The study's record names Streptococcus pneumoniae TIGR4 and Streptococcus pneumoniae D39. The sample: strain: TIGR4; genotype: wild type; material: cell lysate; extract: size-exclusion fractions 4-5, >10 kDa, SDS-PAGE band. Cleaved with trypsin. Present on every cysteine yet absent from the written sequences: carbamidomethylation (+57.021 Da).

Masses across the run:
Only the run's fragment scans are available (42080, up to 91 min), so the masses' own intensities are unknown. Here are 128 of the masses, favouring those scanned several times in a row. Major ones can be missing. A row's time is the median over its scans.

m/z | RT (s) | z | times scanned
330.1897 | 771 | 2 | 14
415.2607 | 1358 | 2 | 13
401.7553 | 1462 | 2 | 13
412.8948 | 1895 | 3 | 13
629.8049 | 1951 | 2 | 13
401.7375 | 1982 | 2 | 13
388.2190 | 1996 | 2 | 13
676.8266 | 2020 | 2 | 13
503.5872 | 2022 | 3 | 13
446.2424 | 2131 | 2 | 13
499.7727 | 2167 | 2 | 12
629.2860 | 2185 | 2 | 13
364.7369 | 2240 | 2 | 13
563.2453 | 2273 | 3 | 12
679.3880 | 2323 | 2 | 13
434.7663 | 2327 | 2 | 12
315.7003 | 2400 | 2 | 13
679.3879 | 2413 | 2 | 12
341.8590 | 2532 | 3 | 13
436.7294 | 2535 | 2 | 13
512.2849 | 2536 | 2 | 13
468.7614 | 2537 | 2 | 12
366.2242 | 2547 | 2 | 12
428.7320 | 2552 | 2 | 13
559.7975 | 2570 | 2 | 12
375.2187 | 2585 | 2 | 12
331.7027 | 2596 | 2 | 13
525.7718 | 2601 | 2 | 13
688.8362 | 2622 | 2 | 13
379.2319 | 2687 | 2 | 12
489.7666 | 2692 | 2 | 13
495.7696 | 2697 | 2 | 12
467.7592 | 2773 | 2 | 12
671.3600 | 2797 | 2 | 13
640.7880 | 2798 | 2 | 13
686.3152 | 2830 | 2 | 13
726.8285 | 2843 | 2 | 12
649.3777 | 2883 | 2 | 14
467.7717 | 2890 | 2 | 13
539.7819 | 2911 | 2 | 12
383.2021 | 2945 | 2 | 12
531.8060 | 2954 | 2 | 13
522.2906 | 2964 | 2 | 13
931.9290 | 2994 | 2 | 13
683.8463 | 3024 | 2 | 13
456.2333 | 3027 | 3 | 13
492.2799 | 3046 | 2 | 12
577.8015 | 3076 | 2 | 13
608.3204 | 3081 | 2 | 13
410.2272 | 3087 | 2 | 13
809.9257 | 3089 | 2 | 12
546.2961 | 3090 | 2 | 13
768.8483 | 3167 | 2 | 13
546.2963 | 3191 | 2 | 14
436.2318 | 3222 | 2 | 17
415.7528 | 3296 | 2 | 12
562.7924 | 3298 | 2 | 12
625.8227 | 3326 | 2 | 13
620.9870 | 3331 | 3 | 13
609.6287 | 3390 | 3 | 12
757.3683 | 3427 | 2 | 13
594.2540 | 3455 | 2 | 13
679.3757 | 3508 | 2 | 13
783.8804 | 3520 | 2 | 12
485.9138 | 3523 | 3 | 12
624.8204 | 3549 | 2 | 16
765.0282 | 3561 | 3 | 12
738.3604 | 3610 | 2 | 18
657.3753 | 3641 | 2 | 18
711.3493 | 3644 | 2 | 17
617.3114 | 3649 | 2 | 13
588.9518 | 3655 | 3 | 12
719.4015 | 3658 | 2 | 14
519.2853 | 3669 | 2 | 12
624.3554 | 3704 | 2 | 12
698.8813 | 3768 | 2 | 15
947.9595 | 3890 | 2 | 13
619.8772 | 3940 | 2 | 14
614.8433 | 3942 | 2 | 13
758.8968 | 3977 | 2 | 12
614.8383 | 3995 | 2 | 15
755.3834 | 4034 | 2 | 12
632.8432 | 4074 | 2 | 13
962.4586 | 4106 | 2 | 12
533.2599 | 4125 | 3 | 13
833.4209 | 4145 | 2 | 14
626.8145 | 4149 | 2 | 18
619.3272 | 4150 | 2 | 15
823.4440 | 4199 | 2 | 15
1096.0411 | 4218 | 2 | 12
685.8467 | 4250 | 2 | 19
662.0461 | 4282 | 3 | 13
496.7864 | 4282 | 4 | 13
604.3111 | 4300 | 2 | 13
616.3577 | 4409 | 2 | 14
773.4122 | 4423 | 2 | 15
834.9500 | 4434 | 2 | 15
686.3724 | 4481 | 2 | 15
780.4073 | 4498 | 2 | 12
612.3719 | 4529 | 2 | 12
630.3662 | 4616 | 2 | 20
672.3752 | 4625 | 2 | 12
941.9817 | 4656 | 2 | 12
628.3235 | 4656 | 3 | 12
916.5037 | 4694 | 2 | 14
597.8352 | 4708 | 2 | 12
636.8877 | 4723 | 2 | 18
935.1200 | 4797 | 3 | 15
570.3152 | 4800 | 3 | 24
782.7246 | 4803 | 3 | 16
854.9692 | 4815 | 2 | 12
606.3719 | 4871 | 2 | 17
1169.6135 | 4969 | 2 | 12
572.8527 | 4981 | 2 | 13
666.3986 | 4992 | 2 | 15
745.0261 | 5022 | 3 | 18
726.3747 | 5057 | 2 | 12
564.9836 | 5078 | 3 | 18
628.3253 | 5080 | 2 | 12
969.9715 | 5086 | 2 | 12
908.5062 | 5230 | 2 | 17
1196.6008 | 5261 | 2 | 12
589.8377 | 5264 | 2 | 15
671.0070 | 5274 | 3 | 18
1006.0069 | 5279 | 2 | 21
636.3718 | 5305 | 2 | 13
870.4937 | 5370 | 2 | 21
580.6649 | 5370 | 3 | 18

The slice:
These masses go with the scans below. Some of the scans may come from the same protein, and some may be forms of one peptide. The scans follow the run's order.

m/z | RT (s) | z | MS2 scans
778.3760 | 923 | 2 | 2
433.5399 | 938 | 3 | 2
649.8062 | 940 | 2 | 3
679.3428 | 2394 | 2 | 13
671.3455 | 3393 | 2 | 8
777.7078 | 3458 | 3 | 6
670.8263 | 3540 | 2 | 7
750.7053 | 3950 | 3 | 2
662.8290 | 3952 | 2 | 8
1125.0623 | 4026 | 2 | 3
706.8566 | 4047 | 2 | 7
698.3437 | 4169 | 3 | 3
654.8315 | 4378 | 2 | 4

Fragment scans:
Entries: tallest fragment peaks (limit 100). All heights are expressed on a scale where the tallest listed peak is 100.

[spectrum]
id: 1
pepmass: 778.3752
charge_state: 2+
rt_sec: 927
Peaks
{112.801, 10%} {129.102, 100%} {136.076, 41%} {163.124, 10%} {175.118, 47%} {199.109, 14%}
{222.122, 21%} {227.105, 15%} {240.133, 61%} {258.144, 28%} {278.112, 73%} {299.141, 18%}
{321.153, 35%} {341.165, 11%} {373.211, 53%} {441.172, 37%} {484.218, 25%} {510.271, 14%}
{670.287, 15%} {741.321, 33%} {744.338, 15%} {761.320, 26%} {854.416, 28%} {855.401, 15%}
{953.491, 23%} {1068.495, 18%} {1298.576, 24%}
Interpreted peaks:
y1-H2O 129.102
b2-H2O 240.133
b2 258.144
y3 373.211
y4 510.271
y5 670.287
y6 741.321
y7 854.416
y8 953.491
y9 1068.495
Sequence: EKTEDVIACHPEK
Est. probability: 0.99

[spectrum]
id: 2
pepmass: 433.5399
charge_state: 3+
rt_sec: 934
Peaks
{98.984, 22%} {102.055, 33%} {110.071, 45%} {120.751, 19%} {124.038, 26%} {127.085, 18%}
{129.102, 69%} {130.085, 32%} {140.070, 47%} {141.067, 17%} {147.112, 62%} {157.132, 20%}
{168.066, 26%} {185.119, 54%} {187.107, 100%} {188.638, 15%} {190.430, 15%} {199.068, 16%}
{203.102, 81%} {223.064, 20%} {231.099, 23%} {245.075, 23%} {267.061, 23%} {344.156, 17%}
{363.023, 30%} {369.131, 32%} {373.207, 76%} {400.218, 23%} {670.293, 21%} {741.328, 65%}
Relative to scan 1, this peptide measures about 257.14 Da lighter. Shared peaks include that scan's y3, y5 and y6.
Interpreted peaks:
immonium E 102.055
immonium H 110.071
y1-H2O 129.102
y1-NH3 130.085
y1 147.112
y3^2+ 187.107
a2 203.102
b2 231.099
internal ED 245.075
internal ACH 369.131
y3 373.207
y5 670.293
y6 741.328
Sequence: TEDVIACHPEK
Est. probability: 0.99

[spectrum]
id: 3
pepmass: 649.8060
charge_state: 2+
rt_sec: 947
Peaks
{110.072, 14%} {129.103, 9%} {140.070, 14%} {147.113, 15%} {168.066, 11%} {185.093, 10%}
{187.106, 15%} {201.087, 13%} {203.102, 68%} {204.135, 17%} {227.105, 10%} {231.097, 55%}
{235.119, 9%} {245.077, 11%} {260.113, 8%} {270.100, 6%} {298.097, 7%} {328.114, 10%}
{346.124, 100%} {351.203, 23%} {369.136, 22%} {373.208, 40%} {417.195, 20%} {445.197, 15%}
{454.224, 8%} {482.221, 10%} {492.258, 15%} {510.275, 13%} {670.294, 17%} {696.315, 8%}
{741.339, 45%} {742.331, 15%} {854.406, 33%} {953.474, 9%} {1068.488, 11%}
Same neutral mass as scan 2, at another charge and at about the same time. Recurring here: that scan's b2, y1, y3, y5 and y6.
Interpreted peaks:
immonium H 110.072
y1-H2O 129.103
y1 147.113
a2 203.102
b2 231.097
internal HP 235.119
internal ED 245.077
internal CH-CO 270.100
internal CH 298.097
b3-H2O 328.114
b3 346.124
internal ACH 369.136
y3 373.208
a4 417.195
b4 445.197
internal IACH 482.221
y4-H2O 492.258
y4 510.275
y5 670.294
y6 741.339
y7 854.406
y8 953.474
Sequence: TEDVIACHPEK
Est. probability: 0.99

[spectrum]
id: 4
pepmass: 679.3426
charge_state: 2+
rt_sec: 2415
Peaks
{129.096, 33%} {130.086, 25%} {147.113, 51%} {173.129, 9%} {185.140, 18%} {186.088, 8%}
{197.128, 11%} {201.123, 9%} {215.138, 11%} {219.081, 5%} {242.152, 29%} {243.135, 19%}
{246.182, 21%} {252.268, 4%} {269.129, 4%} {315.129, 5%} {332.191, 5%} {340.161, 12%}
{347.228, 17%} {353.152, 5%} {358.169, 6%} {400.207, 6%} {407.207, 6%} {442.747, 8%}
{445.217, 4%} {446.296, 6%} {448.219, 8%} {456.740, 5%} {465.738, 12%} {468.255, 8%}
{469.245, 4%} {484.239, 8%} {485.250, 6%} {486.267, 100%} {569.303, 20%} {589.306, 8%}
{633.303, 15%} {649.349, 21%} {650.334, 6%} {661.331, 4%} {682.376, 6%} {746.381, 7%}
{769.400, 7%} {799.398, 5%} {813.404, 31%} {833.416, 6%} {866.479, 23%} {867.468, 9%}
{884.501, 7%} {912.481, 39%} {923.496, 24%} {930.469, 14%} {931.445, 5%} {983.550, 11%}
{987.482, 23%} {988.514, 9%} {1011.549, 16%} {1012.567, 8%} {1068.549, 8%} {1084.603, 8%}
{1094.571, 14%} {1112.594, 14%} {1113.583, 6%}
Interpreted peaks:
y1-NH3 130.086
y1 147.113
b3 242.152
y3 332.191
internal PGGQ 340.161
y9-H2O^2+ 456.740
y9^2+ 465.738
y5-NH3 469.245
y10-H2O^2+ 485.250
y5 486.267
y6-CH4SO 569.303
y6 633.303
y7 746.381
y8 833.416
y10-CH4SO 923.496
y9 930.469
y10 987.482
Sequence: GALEGPSIM[+15.9949]PGGQK
Est. probability: 0.99
Probably co-isolated: LVGREEEVVTVK (2+, m/z 679.39): y2 246.182, y3 347.228, y4 446.296, b7 813.404, b8 912.481, b9 1011.549, b10 1112.594

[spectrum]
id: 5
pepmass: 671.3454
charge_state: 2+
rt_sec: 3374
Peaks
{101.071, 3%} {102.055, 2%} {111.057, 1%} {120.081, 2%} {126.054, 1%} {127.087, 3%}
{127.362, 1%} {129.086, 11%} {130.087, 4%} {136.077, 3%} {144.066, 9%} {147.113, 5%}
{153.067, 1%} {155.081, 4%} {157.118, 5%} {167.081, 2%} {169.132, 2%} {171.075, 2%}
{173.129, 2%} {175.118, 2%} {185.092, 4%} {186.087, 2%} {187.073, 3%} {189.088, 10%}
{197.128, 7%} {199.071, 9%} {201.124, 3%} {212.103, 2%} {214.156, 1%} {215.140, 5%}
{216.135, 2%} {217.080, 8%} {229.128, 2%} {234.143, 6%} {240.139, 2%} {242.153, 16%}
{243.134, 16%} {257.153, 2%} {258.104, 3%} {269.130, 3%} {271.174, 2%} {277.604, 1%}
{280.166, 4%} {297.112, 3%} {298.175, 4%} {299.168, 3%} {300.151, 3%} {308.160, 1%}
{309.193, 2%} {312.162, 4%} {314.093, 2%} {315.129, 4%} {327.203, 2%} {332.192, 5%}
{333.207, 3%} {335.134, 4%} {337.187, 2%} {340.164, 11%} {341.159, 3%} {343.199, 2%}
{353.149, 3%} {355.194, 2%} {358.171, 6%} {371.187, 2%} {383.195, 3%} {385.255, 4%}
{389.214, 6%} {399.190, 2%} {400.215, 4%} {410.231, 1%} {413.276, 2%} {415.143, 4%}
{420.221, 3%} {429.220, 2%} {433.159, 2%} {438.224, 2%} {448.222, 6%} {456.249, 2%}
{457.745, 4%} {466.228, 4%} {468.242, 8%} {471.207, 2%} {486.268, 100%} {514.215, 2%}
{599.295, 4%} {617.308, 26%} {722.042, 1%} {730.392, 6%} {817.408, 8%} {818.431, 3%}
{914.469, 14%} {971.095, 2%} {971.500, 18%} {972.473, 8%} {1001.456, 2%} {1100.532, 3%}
Relative to scan 4, the neutral mass is about 15.99 Da lighter. Recurring here: scan 4's b3, y1, y3 and y5. Moved by the same mass, divided by the ion's charge: scan 4's y6 to 617.308, y7 to 730.392, y8 to 817.408, y9 to 914.469, y9^2+ to 457.745.
Interpreted peaks:
a2 101.071
immonium E 102.055
b2-H2O 111.057
internal GP-CO 127.087
y1-NH3 130.087
y1 147.113
internal GP 155.081
internal PS-H2O 167.081
internal SI-CO 173.129
internal PS 185.092
internal GQ 186.087
internal EG 187.073
internal SI 201.124
internal PGG 212.103
a3 214.156
internal LE-CO 215.140
b3 242.153
internal LE 243.134
internal PSI-H2O 280.166
internal PSI 298.175
y3 332.192
internal PGGQ 340.164
a4 343.199
b4 371.187
y4 389.214
y8-H2O^2+ 400.215
internal PSIM 429.220
y9^2+ 457.745
y5 486.268
y6 617.308
y7 730.392
y8 817.408
y9 914.469
y10 971.500
y11 1100.532
Sequence: GALEGPSIMPGGQK
Est. probability: 0.99

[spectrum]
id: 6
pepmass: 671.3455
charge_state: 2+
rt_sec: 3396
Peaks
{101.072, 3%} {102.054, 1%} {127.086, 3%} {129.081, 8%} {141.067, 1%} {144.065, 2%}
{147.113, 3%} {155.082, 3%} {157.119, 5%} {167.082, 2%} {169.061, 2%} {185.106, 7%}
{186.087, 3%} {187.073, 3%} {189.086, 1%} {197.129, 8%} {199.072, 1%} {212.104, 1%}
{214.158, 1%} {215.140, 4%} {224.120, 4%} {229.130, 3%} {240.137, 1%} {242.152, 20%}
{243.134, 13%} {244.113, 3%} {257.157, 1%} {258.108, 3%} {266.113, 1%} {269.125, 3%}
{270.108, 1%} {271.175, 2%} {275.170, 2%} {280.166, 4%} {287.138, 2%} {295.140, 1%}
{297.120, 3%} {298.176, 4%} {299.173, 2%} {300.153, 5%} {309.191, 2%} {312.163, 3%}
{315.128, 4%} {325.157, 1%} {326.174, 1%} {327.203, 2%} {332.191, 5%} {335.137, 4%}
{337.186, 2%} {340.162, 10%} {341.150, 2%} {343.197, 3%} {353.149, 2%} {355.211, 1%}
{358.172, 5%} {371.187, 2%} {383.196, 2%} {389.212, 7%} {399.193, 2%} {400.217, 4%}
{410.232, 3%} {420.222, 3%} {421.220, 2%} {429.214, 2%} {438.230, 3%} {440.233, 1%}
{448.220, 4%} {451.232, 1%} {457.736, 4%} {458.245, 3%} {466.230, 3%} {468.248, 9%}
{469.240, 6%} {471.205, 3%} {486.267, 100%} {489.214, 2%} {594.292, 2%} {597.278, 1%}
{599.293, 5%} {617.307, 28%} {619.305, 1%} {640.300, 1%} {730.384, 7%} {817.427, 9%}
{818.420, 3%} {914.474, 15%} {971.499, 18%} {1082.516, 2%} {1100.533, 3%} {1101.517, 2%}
The same precursor as scan 5 and at about the same time. Recurring here: that scan's y5, y6, y7, y8, y9, y9^2+, y10 and y11.
Interpreted peaks:
a2 101.072
immonium E 102.054
internal GP-CO 127.086
y1 147.113
internal GP 155.082
internal EG-H2O 169.061
internal GQ 186.087
internal EG 187.073
internal PGG 212.104
a3 214.158
internal LE-CO 215.140
b3 242.152
internal LE 243.134
y2 275.170
internal PSI-H2O 280.166
internal PSI 298.176
internal LEG 300.153
y3 332.191
internal PGGQ 340.162
a4 343.197
b4 371.187
y4 389.212
y8-H2O^2+ 400.217
internal PSIM 429.214
y9^2+ 457.736
y5-NH3 469.240
y5 486.267
b7-H2O 594.292
y6 617.307
y7 730.384
y8 817.427
y9 914.474
y10 971.499
y11-H2O 1082.516
y11 1100.533
Sequence: GALEGPSIMPGGQK
Est. probability: 0.99

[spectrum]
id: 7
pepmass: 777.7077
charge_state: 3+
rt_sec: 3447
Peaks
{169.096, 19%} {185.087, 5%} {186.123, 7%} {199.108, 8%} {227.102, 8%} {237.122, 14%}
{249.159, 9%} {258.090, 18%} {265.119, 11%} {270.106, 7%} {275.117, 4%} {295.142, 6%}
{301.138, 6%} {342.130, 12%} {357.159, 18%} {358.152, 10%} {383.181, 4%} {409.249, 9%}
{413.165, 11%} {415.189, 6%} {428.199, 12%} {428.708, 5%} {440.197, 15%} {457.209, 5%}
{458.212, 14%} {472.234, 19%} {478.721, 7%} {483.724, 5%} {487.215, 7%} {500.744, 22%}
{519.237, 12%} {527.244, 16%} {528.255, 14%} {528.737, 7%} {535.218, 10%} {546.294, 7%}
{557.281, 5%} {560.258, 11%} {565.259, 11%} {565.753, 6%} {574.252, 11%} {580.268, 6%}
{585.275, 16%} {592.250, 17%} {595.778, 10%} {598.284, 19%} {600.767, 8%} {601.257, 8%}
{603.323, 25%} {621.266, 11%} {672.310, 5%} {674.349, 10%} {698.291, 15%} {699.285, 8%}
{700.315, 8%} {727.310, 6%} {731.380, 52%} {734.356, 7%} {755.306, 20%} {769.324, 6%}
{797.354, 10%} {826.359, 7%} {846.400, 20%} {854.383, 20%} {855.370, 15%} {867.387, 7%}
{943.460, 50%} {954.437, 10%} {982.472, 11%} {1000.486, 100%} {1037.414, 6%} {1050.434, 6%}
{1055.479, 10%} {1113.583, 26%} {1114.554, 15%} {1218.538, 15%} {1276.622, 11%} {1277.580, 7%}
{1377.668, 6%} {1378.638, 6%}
Interpreted peaks:
b2 169.096
internal GK 186.123
internal PE-CO 199.108
internal PE 227.102
internal TY-CO 237.122
internal PC 258.090
internal TY 265.119
internal GPD 270.106
internal PED 342.130
internal PCV 357.159
internal GHY 358.152
y3 409.249
b4 413.165
y8-NH3^2+ 415.189
y9^2+ 472.234
y10^2+ 500.744
b10-H2O^2+ 519.237
internal PEDGK 527.244
b10^2+ 528.255
y4 546.294
y11^2+ 557.281
b6-H2O 580.268
b6 598.284
b11-H2O^2+ 600.767
b11-NH3^2+ 601.257
y5 603.323
internal PCVTY 621.266
y6 674.349
y7 731.380
b14-H2O^2+ 734.356
y8 846.400
b8 855.370
y9 943.460
b9 954.437
y10-H2O 982.472
y10 1000.486
b10 1055.479
y11 1113.583
b11 1218.538
y12 1276.622
y13 1377.668
Sequence: APEDGKPCVTYIGPDGAGHYVK
Est. probability: 0.99

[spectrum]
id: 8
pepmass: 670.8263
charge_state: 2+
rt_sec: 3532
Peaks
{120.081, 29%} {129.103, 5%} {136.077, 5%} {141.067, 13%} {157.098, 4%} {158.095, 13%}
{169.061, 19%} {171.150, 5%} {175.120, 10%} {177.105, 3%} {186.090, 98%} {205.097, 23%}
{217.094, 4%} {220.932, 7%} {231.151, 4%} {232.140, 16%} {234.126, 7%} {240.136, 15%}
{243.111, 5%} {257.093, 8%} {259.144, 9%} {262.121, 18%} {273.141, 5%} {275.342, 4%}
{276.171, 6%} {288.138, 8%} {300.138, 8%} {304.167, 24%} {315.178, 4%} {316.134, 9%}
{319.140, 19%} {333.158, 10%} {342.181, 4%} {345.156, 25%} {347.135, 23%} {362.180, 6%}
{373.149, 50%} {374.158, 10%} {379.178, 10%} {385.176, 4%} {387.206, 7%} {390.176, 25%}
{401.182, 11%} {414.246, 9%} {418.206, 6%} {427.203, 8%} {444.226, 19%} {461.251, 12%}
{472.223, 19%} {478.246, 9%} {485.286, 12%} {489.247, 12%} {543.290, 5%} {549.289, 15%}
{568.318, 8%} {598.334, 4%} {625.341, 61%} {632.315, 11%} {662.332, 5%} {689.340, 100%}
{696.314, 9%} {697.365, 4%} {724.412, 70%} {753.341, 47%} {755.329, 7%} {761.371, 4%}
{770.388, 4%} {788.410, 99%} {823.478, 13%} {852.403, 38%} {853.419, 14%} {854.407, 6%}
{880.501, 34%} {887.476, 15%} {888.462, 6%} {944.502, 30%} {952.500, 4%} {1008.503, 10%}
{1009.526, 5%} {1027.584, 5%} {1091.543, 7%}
Interpreted peaks:
immonium F 120.081
a2 158.095
b2-NH3 169.061
y1 175.120
b2 186.090
y2 232.140
internal FGV 304.167
y3-CH4SO 315.178
b3-NH3 316.134
internal NFG 319.140
b3 333.158
b4-NH3 373.149
y3 379.178
b4 390.176
y4-CH4SO 414.246
a5 461.251
b5-NH3 472.223
y4 478.246
y5-CH4SO 485.286
b5 489.247
y5 549.289
y7-CH4SO 689.340
y6 696.314
y7 753.341
y8-CH4SO 788.410
y8 852.403
y9-CH4SO 887.476
y10-CH4SO 944.502
y10 1008.503
Sequence: ANFGVVGM[+15.9949]AVM[+15.9949]GR
Est. probability: 0.99

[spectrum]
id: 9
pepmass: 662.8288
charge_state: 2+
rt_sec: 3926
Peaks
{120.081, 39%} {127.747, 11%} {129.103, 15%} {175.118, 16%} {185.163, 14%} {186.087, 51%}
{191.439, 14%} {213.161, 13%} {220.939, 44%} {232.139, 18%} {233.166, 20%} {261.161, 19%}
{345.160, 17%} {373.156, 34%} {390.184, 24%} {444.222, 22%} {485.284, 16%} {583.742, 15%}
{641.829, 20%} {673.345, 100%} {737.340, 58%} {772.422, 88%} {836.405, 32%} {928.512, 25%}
Relative to scan 8, this peptide measures about 15.99 Da lighter. Recurring here: scan 8's b2, y1 and y2. Moved by the same mass: scan 8's y7 to 737.340, y8 to 836.405.
Interpreted peaks:
immonium F 120.081
y1 175.118
b2 186.087
y2 232.139
y7-CH4SO 673.345
y7 737.340
y8 836.405
Sequence: ANFGVVGM[+15.9949]AVMGR
Est. probability: 0.65
Alternative assignments: ANFGVVGMAVM[+15.9949]GR (0.35)

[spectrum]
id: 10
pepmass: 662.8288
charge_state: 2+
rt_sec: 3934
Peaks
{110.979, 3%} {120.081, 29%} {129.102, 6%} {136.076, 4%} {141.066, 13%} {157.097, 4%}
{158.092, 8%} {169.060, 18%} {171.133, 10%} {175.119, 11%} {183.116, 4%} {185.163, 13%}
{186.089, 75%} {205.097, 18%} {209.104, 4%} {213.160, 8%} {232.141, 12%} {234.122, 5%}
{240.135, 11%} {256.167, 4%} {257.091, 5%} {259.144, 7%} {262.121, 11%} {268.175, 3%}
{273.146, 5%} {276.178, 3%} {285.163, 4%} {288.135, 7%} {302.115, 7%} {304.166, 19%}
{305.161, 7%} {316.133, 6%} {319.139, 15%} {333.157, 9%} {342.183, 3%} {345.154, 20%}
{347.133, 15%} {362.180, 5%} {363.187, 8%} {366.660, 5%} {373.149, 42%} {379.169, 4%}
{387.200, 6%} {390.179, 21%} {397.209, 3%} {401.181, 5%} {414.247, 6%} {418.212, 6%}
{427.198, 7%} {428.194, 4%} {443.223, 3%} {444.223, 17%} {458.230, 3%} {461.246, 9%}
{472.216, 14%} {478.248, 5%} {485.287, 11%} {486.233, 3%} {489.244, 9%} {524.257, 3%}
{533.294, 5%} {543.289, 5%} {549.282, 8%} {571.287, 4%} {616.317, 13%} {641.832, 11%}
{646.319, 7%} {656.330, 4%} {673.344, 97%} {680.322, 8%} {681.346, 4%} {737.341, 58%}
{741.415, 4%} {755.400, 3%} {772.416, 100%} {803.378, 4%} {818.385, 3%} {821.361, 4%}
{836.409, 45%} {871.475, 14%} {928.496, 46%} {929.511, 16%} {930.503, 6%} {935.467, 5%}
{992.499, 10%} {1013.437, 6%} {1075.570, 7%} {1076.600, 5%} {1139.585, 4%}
Compared with scan 8, the neutral mass is about 15.99 Da lighter. Recurring here: that scan's b3, b4, b5, y1, y2, y3, y4 and y5. Moved by the same mass: that scan's y6 to 680.322, y7 to 737.341, y8 to 836.409, y10 to 992.499.
Interpreted peaks:
immonium F 120.081
a2 158.092
b2-NH3 169.060
y1 175.119
b2 186.089
y2 232.141
internal GVV 256.167
internal VGM 288.135
internal FGV 304.166
a3 305.161
b3-NH3 316.133
internal NFG 319.139
b3 333.157
a4 362.180
b4-NH3 373.149
y3 379.169
b4 390.179
y4-CH4SO 414.247
internal NFGV 418.212
b5-NH3 472.216
y4 478.248
y5-CH4SO 485.287
b5 489.244
y5 549.282
b6-NH3 571.287
y7-CH4SO 673.344
y6 680.322
y7 737.341
y8-CH4SO 772.416
y8 836.409
y9 935.467
y10 992.499
y11-CH4SO 1075.570
y11 1139.585
Sequence: ANFGVVGMAVM[+15.9949]GR
Est. probability: 0.90
Alternative assignments: ANFGVVGM[+15.9949]AVMGR (0.10)

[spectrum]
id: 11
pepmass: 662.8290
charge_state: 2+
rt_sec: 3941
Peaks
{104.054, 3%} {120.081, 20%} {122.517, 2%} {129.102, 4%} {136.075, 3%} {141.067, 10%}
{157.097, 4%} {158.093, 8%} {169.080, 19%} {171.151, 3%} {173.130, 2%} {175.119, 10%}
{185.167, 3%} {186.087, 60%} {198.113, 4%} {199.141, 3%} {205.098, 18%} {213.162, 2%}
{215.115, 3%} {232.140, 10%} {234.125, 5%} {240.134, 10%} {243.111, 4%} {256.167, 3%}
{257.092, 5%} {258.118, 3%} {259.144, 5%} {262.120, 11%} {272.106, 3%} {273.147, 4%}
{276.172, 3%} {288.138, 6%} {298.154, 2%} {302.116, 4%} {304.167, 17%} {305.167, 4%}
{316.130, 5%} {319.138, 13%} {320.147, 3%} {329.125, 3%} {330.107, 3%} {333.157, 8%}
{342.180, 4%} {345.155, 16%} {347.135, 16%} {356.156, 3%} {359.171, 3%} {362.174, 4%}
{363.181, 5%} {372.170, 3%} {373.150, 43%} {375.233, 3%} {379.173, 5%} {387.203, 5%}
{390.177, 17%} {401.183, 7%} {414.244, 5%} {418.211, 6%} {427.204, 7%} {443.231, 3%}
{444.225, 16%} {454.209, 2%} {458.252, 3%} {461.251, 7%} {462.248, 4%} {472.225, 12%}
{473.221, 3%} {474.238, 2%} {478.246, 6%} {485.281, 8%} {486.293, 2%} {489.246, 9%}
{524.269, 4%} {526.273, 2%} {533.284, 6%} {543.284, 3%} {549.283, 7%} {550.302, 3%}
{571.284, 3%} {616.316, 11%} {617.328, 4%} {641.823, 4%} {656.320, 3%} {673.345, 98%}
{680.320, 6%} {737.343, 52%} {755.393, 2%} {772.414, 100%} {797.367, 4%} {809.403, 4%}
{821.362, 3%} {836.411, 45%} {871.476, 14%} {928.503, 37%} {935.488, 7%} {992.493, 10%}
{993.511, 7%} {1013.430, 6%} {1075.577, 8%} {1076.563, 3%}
The same precursor as scan 10 and at about the same time. A modification may sit on another residue here, which would move the fragments between the two sites. Shared peaks include scan 10's b5, y1, y2, y6, y7, y8, y9 and y10.
Interpreted peaks:
immonium M 104.054
immonium F 120.081
a2 158.093
y1 175.119
b2 186.087
y2-NH3 215.115
y2 232.140
internal GVV 256.167
internal VMG 288.138
internal FGV 304.167
b3-NH3 316.130
internal NFG 319.138
b3 333.157
y3 363.181
b4-H2O 372.170
b4-NH3 373.150
b4 390.177
internal NFGV 418.211
a5 461.251
y4 462.248
b5-NH3 472.225
b5 489.246
y5 533.284
b6-NH3 571.284
y7-CH4SO 673.345
y6 680.320
y7 737.343
y8-CH4SO 772.414
y8 836.411
y9-CH4SO 871.476
y10-CH4SO 928.503
y9 935.488
y10 992.493
y11-CH4SO 1075.577
Sequence: ANFGVVGM[+15.9949]AVMGR
Est. probability: 0.60
Alternative assignments: ANFGVVGMAVM[+15.9949]GR (0.35)

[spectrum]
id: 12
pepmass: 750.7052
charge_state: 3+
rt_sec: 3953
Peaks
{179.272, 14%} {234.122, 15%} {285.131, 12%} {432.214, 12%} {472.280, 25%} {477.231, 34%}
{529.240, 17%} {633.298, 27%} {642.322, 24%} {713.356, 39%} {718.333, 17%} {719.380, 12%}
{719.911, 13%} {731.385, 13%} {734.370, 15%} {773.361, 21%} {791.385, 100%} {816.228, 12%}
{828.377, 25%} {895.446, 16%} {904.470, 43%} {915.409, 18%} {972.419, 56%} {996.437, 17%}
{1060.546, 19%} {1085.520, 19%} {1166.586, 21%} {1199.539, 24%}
Interpreted peaks:
y5 477.231
b4 529.240
b5 642.322
b6 713.356
y8 734.370
y9 791.385
b7 828.377
y10 904.470
b8 915.409
b9 972.419
b10 1085.520
Sequence: RNEELAN[+0.9840]SGINFIGTGVSGGEK
Est. probability: 0.99

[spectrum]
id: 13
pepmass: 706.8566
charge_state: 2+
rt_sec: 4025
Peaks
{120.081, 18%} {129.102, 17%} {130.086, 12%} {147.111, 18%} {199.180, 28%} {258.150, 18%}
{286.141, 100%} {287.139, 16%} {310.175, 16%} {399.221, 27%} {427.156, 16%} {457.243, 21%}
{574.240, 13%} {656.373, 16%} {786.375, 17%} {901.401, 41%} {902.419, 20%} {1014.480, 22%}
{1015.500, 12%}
Interpreted peaks:
immonium F 120.081
y1-H2O 129.102
y1-NH3 130.086
y1 147.111
b3 286.141
y2 310.175
b4 399.221
y3 457.243
y7 786.375
y8 901.401
y9 1014.480
Sequence: GDILIDGGNTFYK
Est. probability: 0.99

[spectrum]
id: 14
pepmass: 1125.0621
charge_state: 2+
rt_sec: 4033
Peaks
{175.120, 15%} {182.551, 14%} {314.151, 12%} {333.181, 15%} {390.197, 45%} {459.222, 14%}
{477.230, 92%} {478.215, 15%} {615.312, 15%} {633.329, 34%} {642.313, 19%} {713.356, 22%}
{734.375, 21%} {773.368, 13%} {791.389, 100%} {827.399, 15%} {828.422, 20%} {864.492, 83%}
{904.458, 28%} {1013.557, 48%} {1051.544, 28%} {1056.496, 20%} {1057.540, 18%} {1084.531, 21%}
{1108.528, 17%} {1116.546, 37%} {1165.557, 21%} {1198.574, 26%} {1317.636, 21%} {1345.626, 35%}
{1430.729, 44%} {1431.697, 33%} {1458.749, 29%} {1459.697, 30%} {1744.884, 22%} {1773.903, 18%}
Against scan 12, the neutral mass is about 0.98 Da lighter. The peaks in common include scan 12's b5, b6, y5, y8, y9 and y10. Moved by the same mass: scan 12's b7 to 827.399, b10 to 1084.531.
Interpreted peaks:
y3 333.181
y4 390.197
y5-H2O 459.222
y5 477.230
y7-H2O 615.312
y7 633.329
b5 642.313
b6 713.356
y8 734.375
y9-H2O 773.368
y9 791.389
b7 827.399
b16-H2O^2+ 828.422
y10 904.458
y11 1051.544
b10 1084.531
p-NH3^2+ 1116.546
b11 1198.574
b12 1345.626
a13 1430.729
b13 1458.749
Sequence: RNEELANSGINFIGTGVSGGEK
Est. probability: 0.99

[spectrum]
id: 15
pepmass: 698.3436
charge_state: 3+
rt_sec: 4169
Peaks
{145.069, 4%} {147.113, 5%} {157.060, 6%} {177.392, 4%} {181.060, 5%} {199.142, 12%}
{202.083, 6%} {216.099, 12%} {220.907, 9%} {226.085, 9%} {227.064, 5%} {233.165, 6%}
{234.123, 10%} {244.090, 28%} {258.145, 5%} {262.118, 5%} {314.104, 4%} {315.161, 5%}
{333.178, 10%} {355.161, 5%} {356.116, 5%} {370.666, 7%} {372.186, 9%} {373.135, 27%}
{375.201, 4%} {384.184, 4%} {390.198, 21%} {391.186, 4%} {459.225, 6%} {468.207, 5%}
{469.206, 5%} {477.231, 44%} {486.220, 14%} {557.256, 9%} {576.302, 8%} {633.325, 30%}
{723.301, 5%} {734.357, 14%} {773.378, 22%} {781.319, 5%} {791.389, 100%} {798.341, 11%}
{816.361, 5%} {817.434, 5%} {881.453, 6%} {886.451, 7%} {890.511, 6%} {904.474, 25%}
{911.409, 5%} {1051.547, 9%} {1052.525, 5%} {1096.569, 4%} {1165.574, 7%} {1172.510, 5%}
Compared with scan 14, the neutral mass is about 156.10 Da lighter. Recurring here: that scan's y3, y4, y5, y7, y8, y9, y10 and y11. Moved by the same mass: scan 14's b5 to 486.220 (b4 here), b6 to 557.256 (b5 here).
Interpreted peaks:
y1 147.113
internal NS 202.083
a2 216.099
b2-H2O 226.085
b2-NH3 227.064
internal NF-CO 234.123
b2 244.090
y2-H2O 258.145
internal NF 262.118
y3-H2O 315.161
y3 333.178
y4-H2O 372.186
b3 373.135
internal INF 375.201
y4 390.198
y5-H2O 459.225
b4-H2O 468.207
y5 477.231
b4 486.220
b5 557.256
y6 576.302
y7 633.325
y8 734.357
y9-H2O 773.378
y9 791.389
y10-H2O 886.451
y10 904.474
b9-NH3 911.409
y11 1051.547
y12 1165.574
b11-NH3 1172.510
Sequence: NEELANSGINFIGTGVSGGEK
Est. probability: 0.99

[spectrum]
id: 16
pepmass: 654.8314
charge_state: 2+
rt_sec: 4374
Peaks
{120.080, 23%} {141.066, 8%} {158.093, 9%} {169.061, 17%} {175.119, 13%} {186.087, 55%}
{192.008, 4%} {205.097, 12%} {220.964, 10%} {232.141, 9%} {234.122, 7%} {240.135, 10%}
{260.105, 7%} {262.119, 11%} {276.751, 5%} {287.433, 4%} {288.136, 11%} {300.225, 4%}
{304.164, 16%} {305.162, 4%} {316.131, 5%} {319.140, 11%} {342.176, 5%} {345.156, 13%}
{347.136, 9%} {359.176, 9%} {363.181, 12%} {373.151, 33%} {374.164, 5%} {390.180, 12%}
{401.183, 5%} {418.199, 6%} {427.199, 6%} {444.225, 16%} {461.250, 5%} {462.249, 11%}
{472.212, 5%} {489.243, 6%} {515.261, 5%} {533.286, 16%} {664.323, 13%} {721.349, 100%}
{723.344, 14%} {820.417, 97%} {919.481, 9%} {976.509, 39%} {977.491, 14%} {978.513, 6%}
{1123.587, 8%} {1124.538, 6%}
Compared with scan 10, this peptide measures about 15.99 Da lighter. The peaks in common include scan 10's b2, b4, b5, y1 and y2. Shifted by that mass: that scan's y3 to 363.181, y4 to 462.249, y5 to 533.286, y6 to 664.323, y7 to 721.349.
Interpreted peaks:
immonium F 120.080
a2 158.093
b2-NH3 169.061
y1 175.119
b2 186.087
internal FG 205.097
y2 232.141
internal NF-CO 234.122
internal GMA 260.105
internal NF 262.119
internal VGM 288.136
internal FGV 304.164
a3 305.162
b3-NH3 316.131
internal NFG 319.140
internal VGMA 359.176
y3 363.181
b4-NH3 373.151
b4 390.180
a5 461.250
y4 462.249
b5-NH3 472.212
b5 489.243
y5 533.286
y6 664.323
y7 721.349
y8 820.417
y9 919.481
y10 976.509
y11 1123.587
Sequence: ANFGVVGMAVMGR
Est. probability: 0.99

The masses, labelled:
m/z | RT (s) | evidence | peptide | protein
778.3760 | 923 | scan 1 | EKTEDVIACHPEK | gnd
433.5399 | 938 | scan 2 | TEDVIACHPEK | gnd
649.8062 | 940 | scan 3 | TEDVIACHPEK | gnd
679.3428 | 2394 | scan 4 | GALEGPSIM[+15.9949]PGGQK | gnd
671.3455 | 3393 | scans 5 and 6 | GALEGPSIMPGGQK | gnd
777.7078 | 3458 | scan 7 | APEDGKPCVTYIGPDGAGHYVK | gnd
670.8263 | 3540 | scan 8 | ANFGVVGM[+15.9949]AVM[+15.9949]GR | gnd
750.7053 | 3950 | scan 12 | RNEELAN[+0.9840]SGINFIGTGVSGGEK | gnd
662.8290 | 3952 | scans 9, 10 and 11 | ANFGVVGMAVM[+15.9949]GR (site uncertain) | gnd
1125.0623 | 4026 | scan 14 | RNEELANSGINFIGTGVSGGEK | gnd
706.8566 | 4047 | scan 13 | GDILIDGGNTFYK | gnd
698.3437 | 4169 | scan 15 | NEELANSGINFIGTGVSGGEK | gnd
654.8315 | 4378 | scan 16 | ANFGVVGMAVMGR | gnd

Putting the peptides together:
- Scans 1, 2, 3, 4, 5, 6, 7, 8, 9, 10, 11, 12, 13, 14, 15 and 16: 8 peptides of 6-phosphogluconate dehydrogenase, decarboxylating (gnd, A0A0H2ZLA5). These scans cover residues 4-16, 37-49, 94-106, 111-146 and 163-184 of its 474 residues.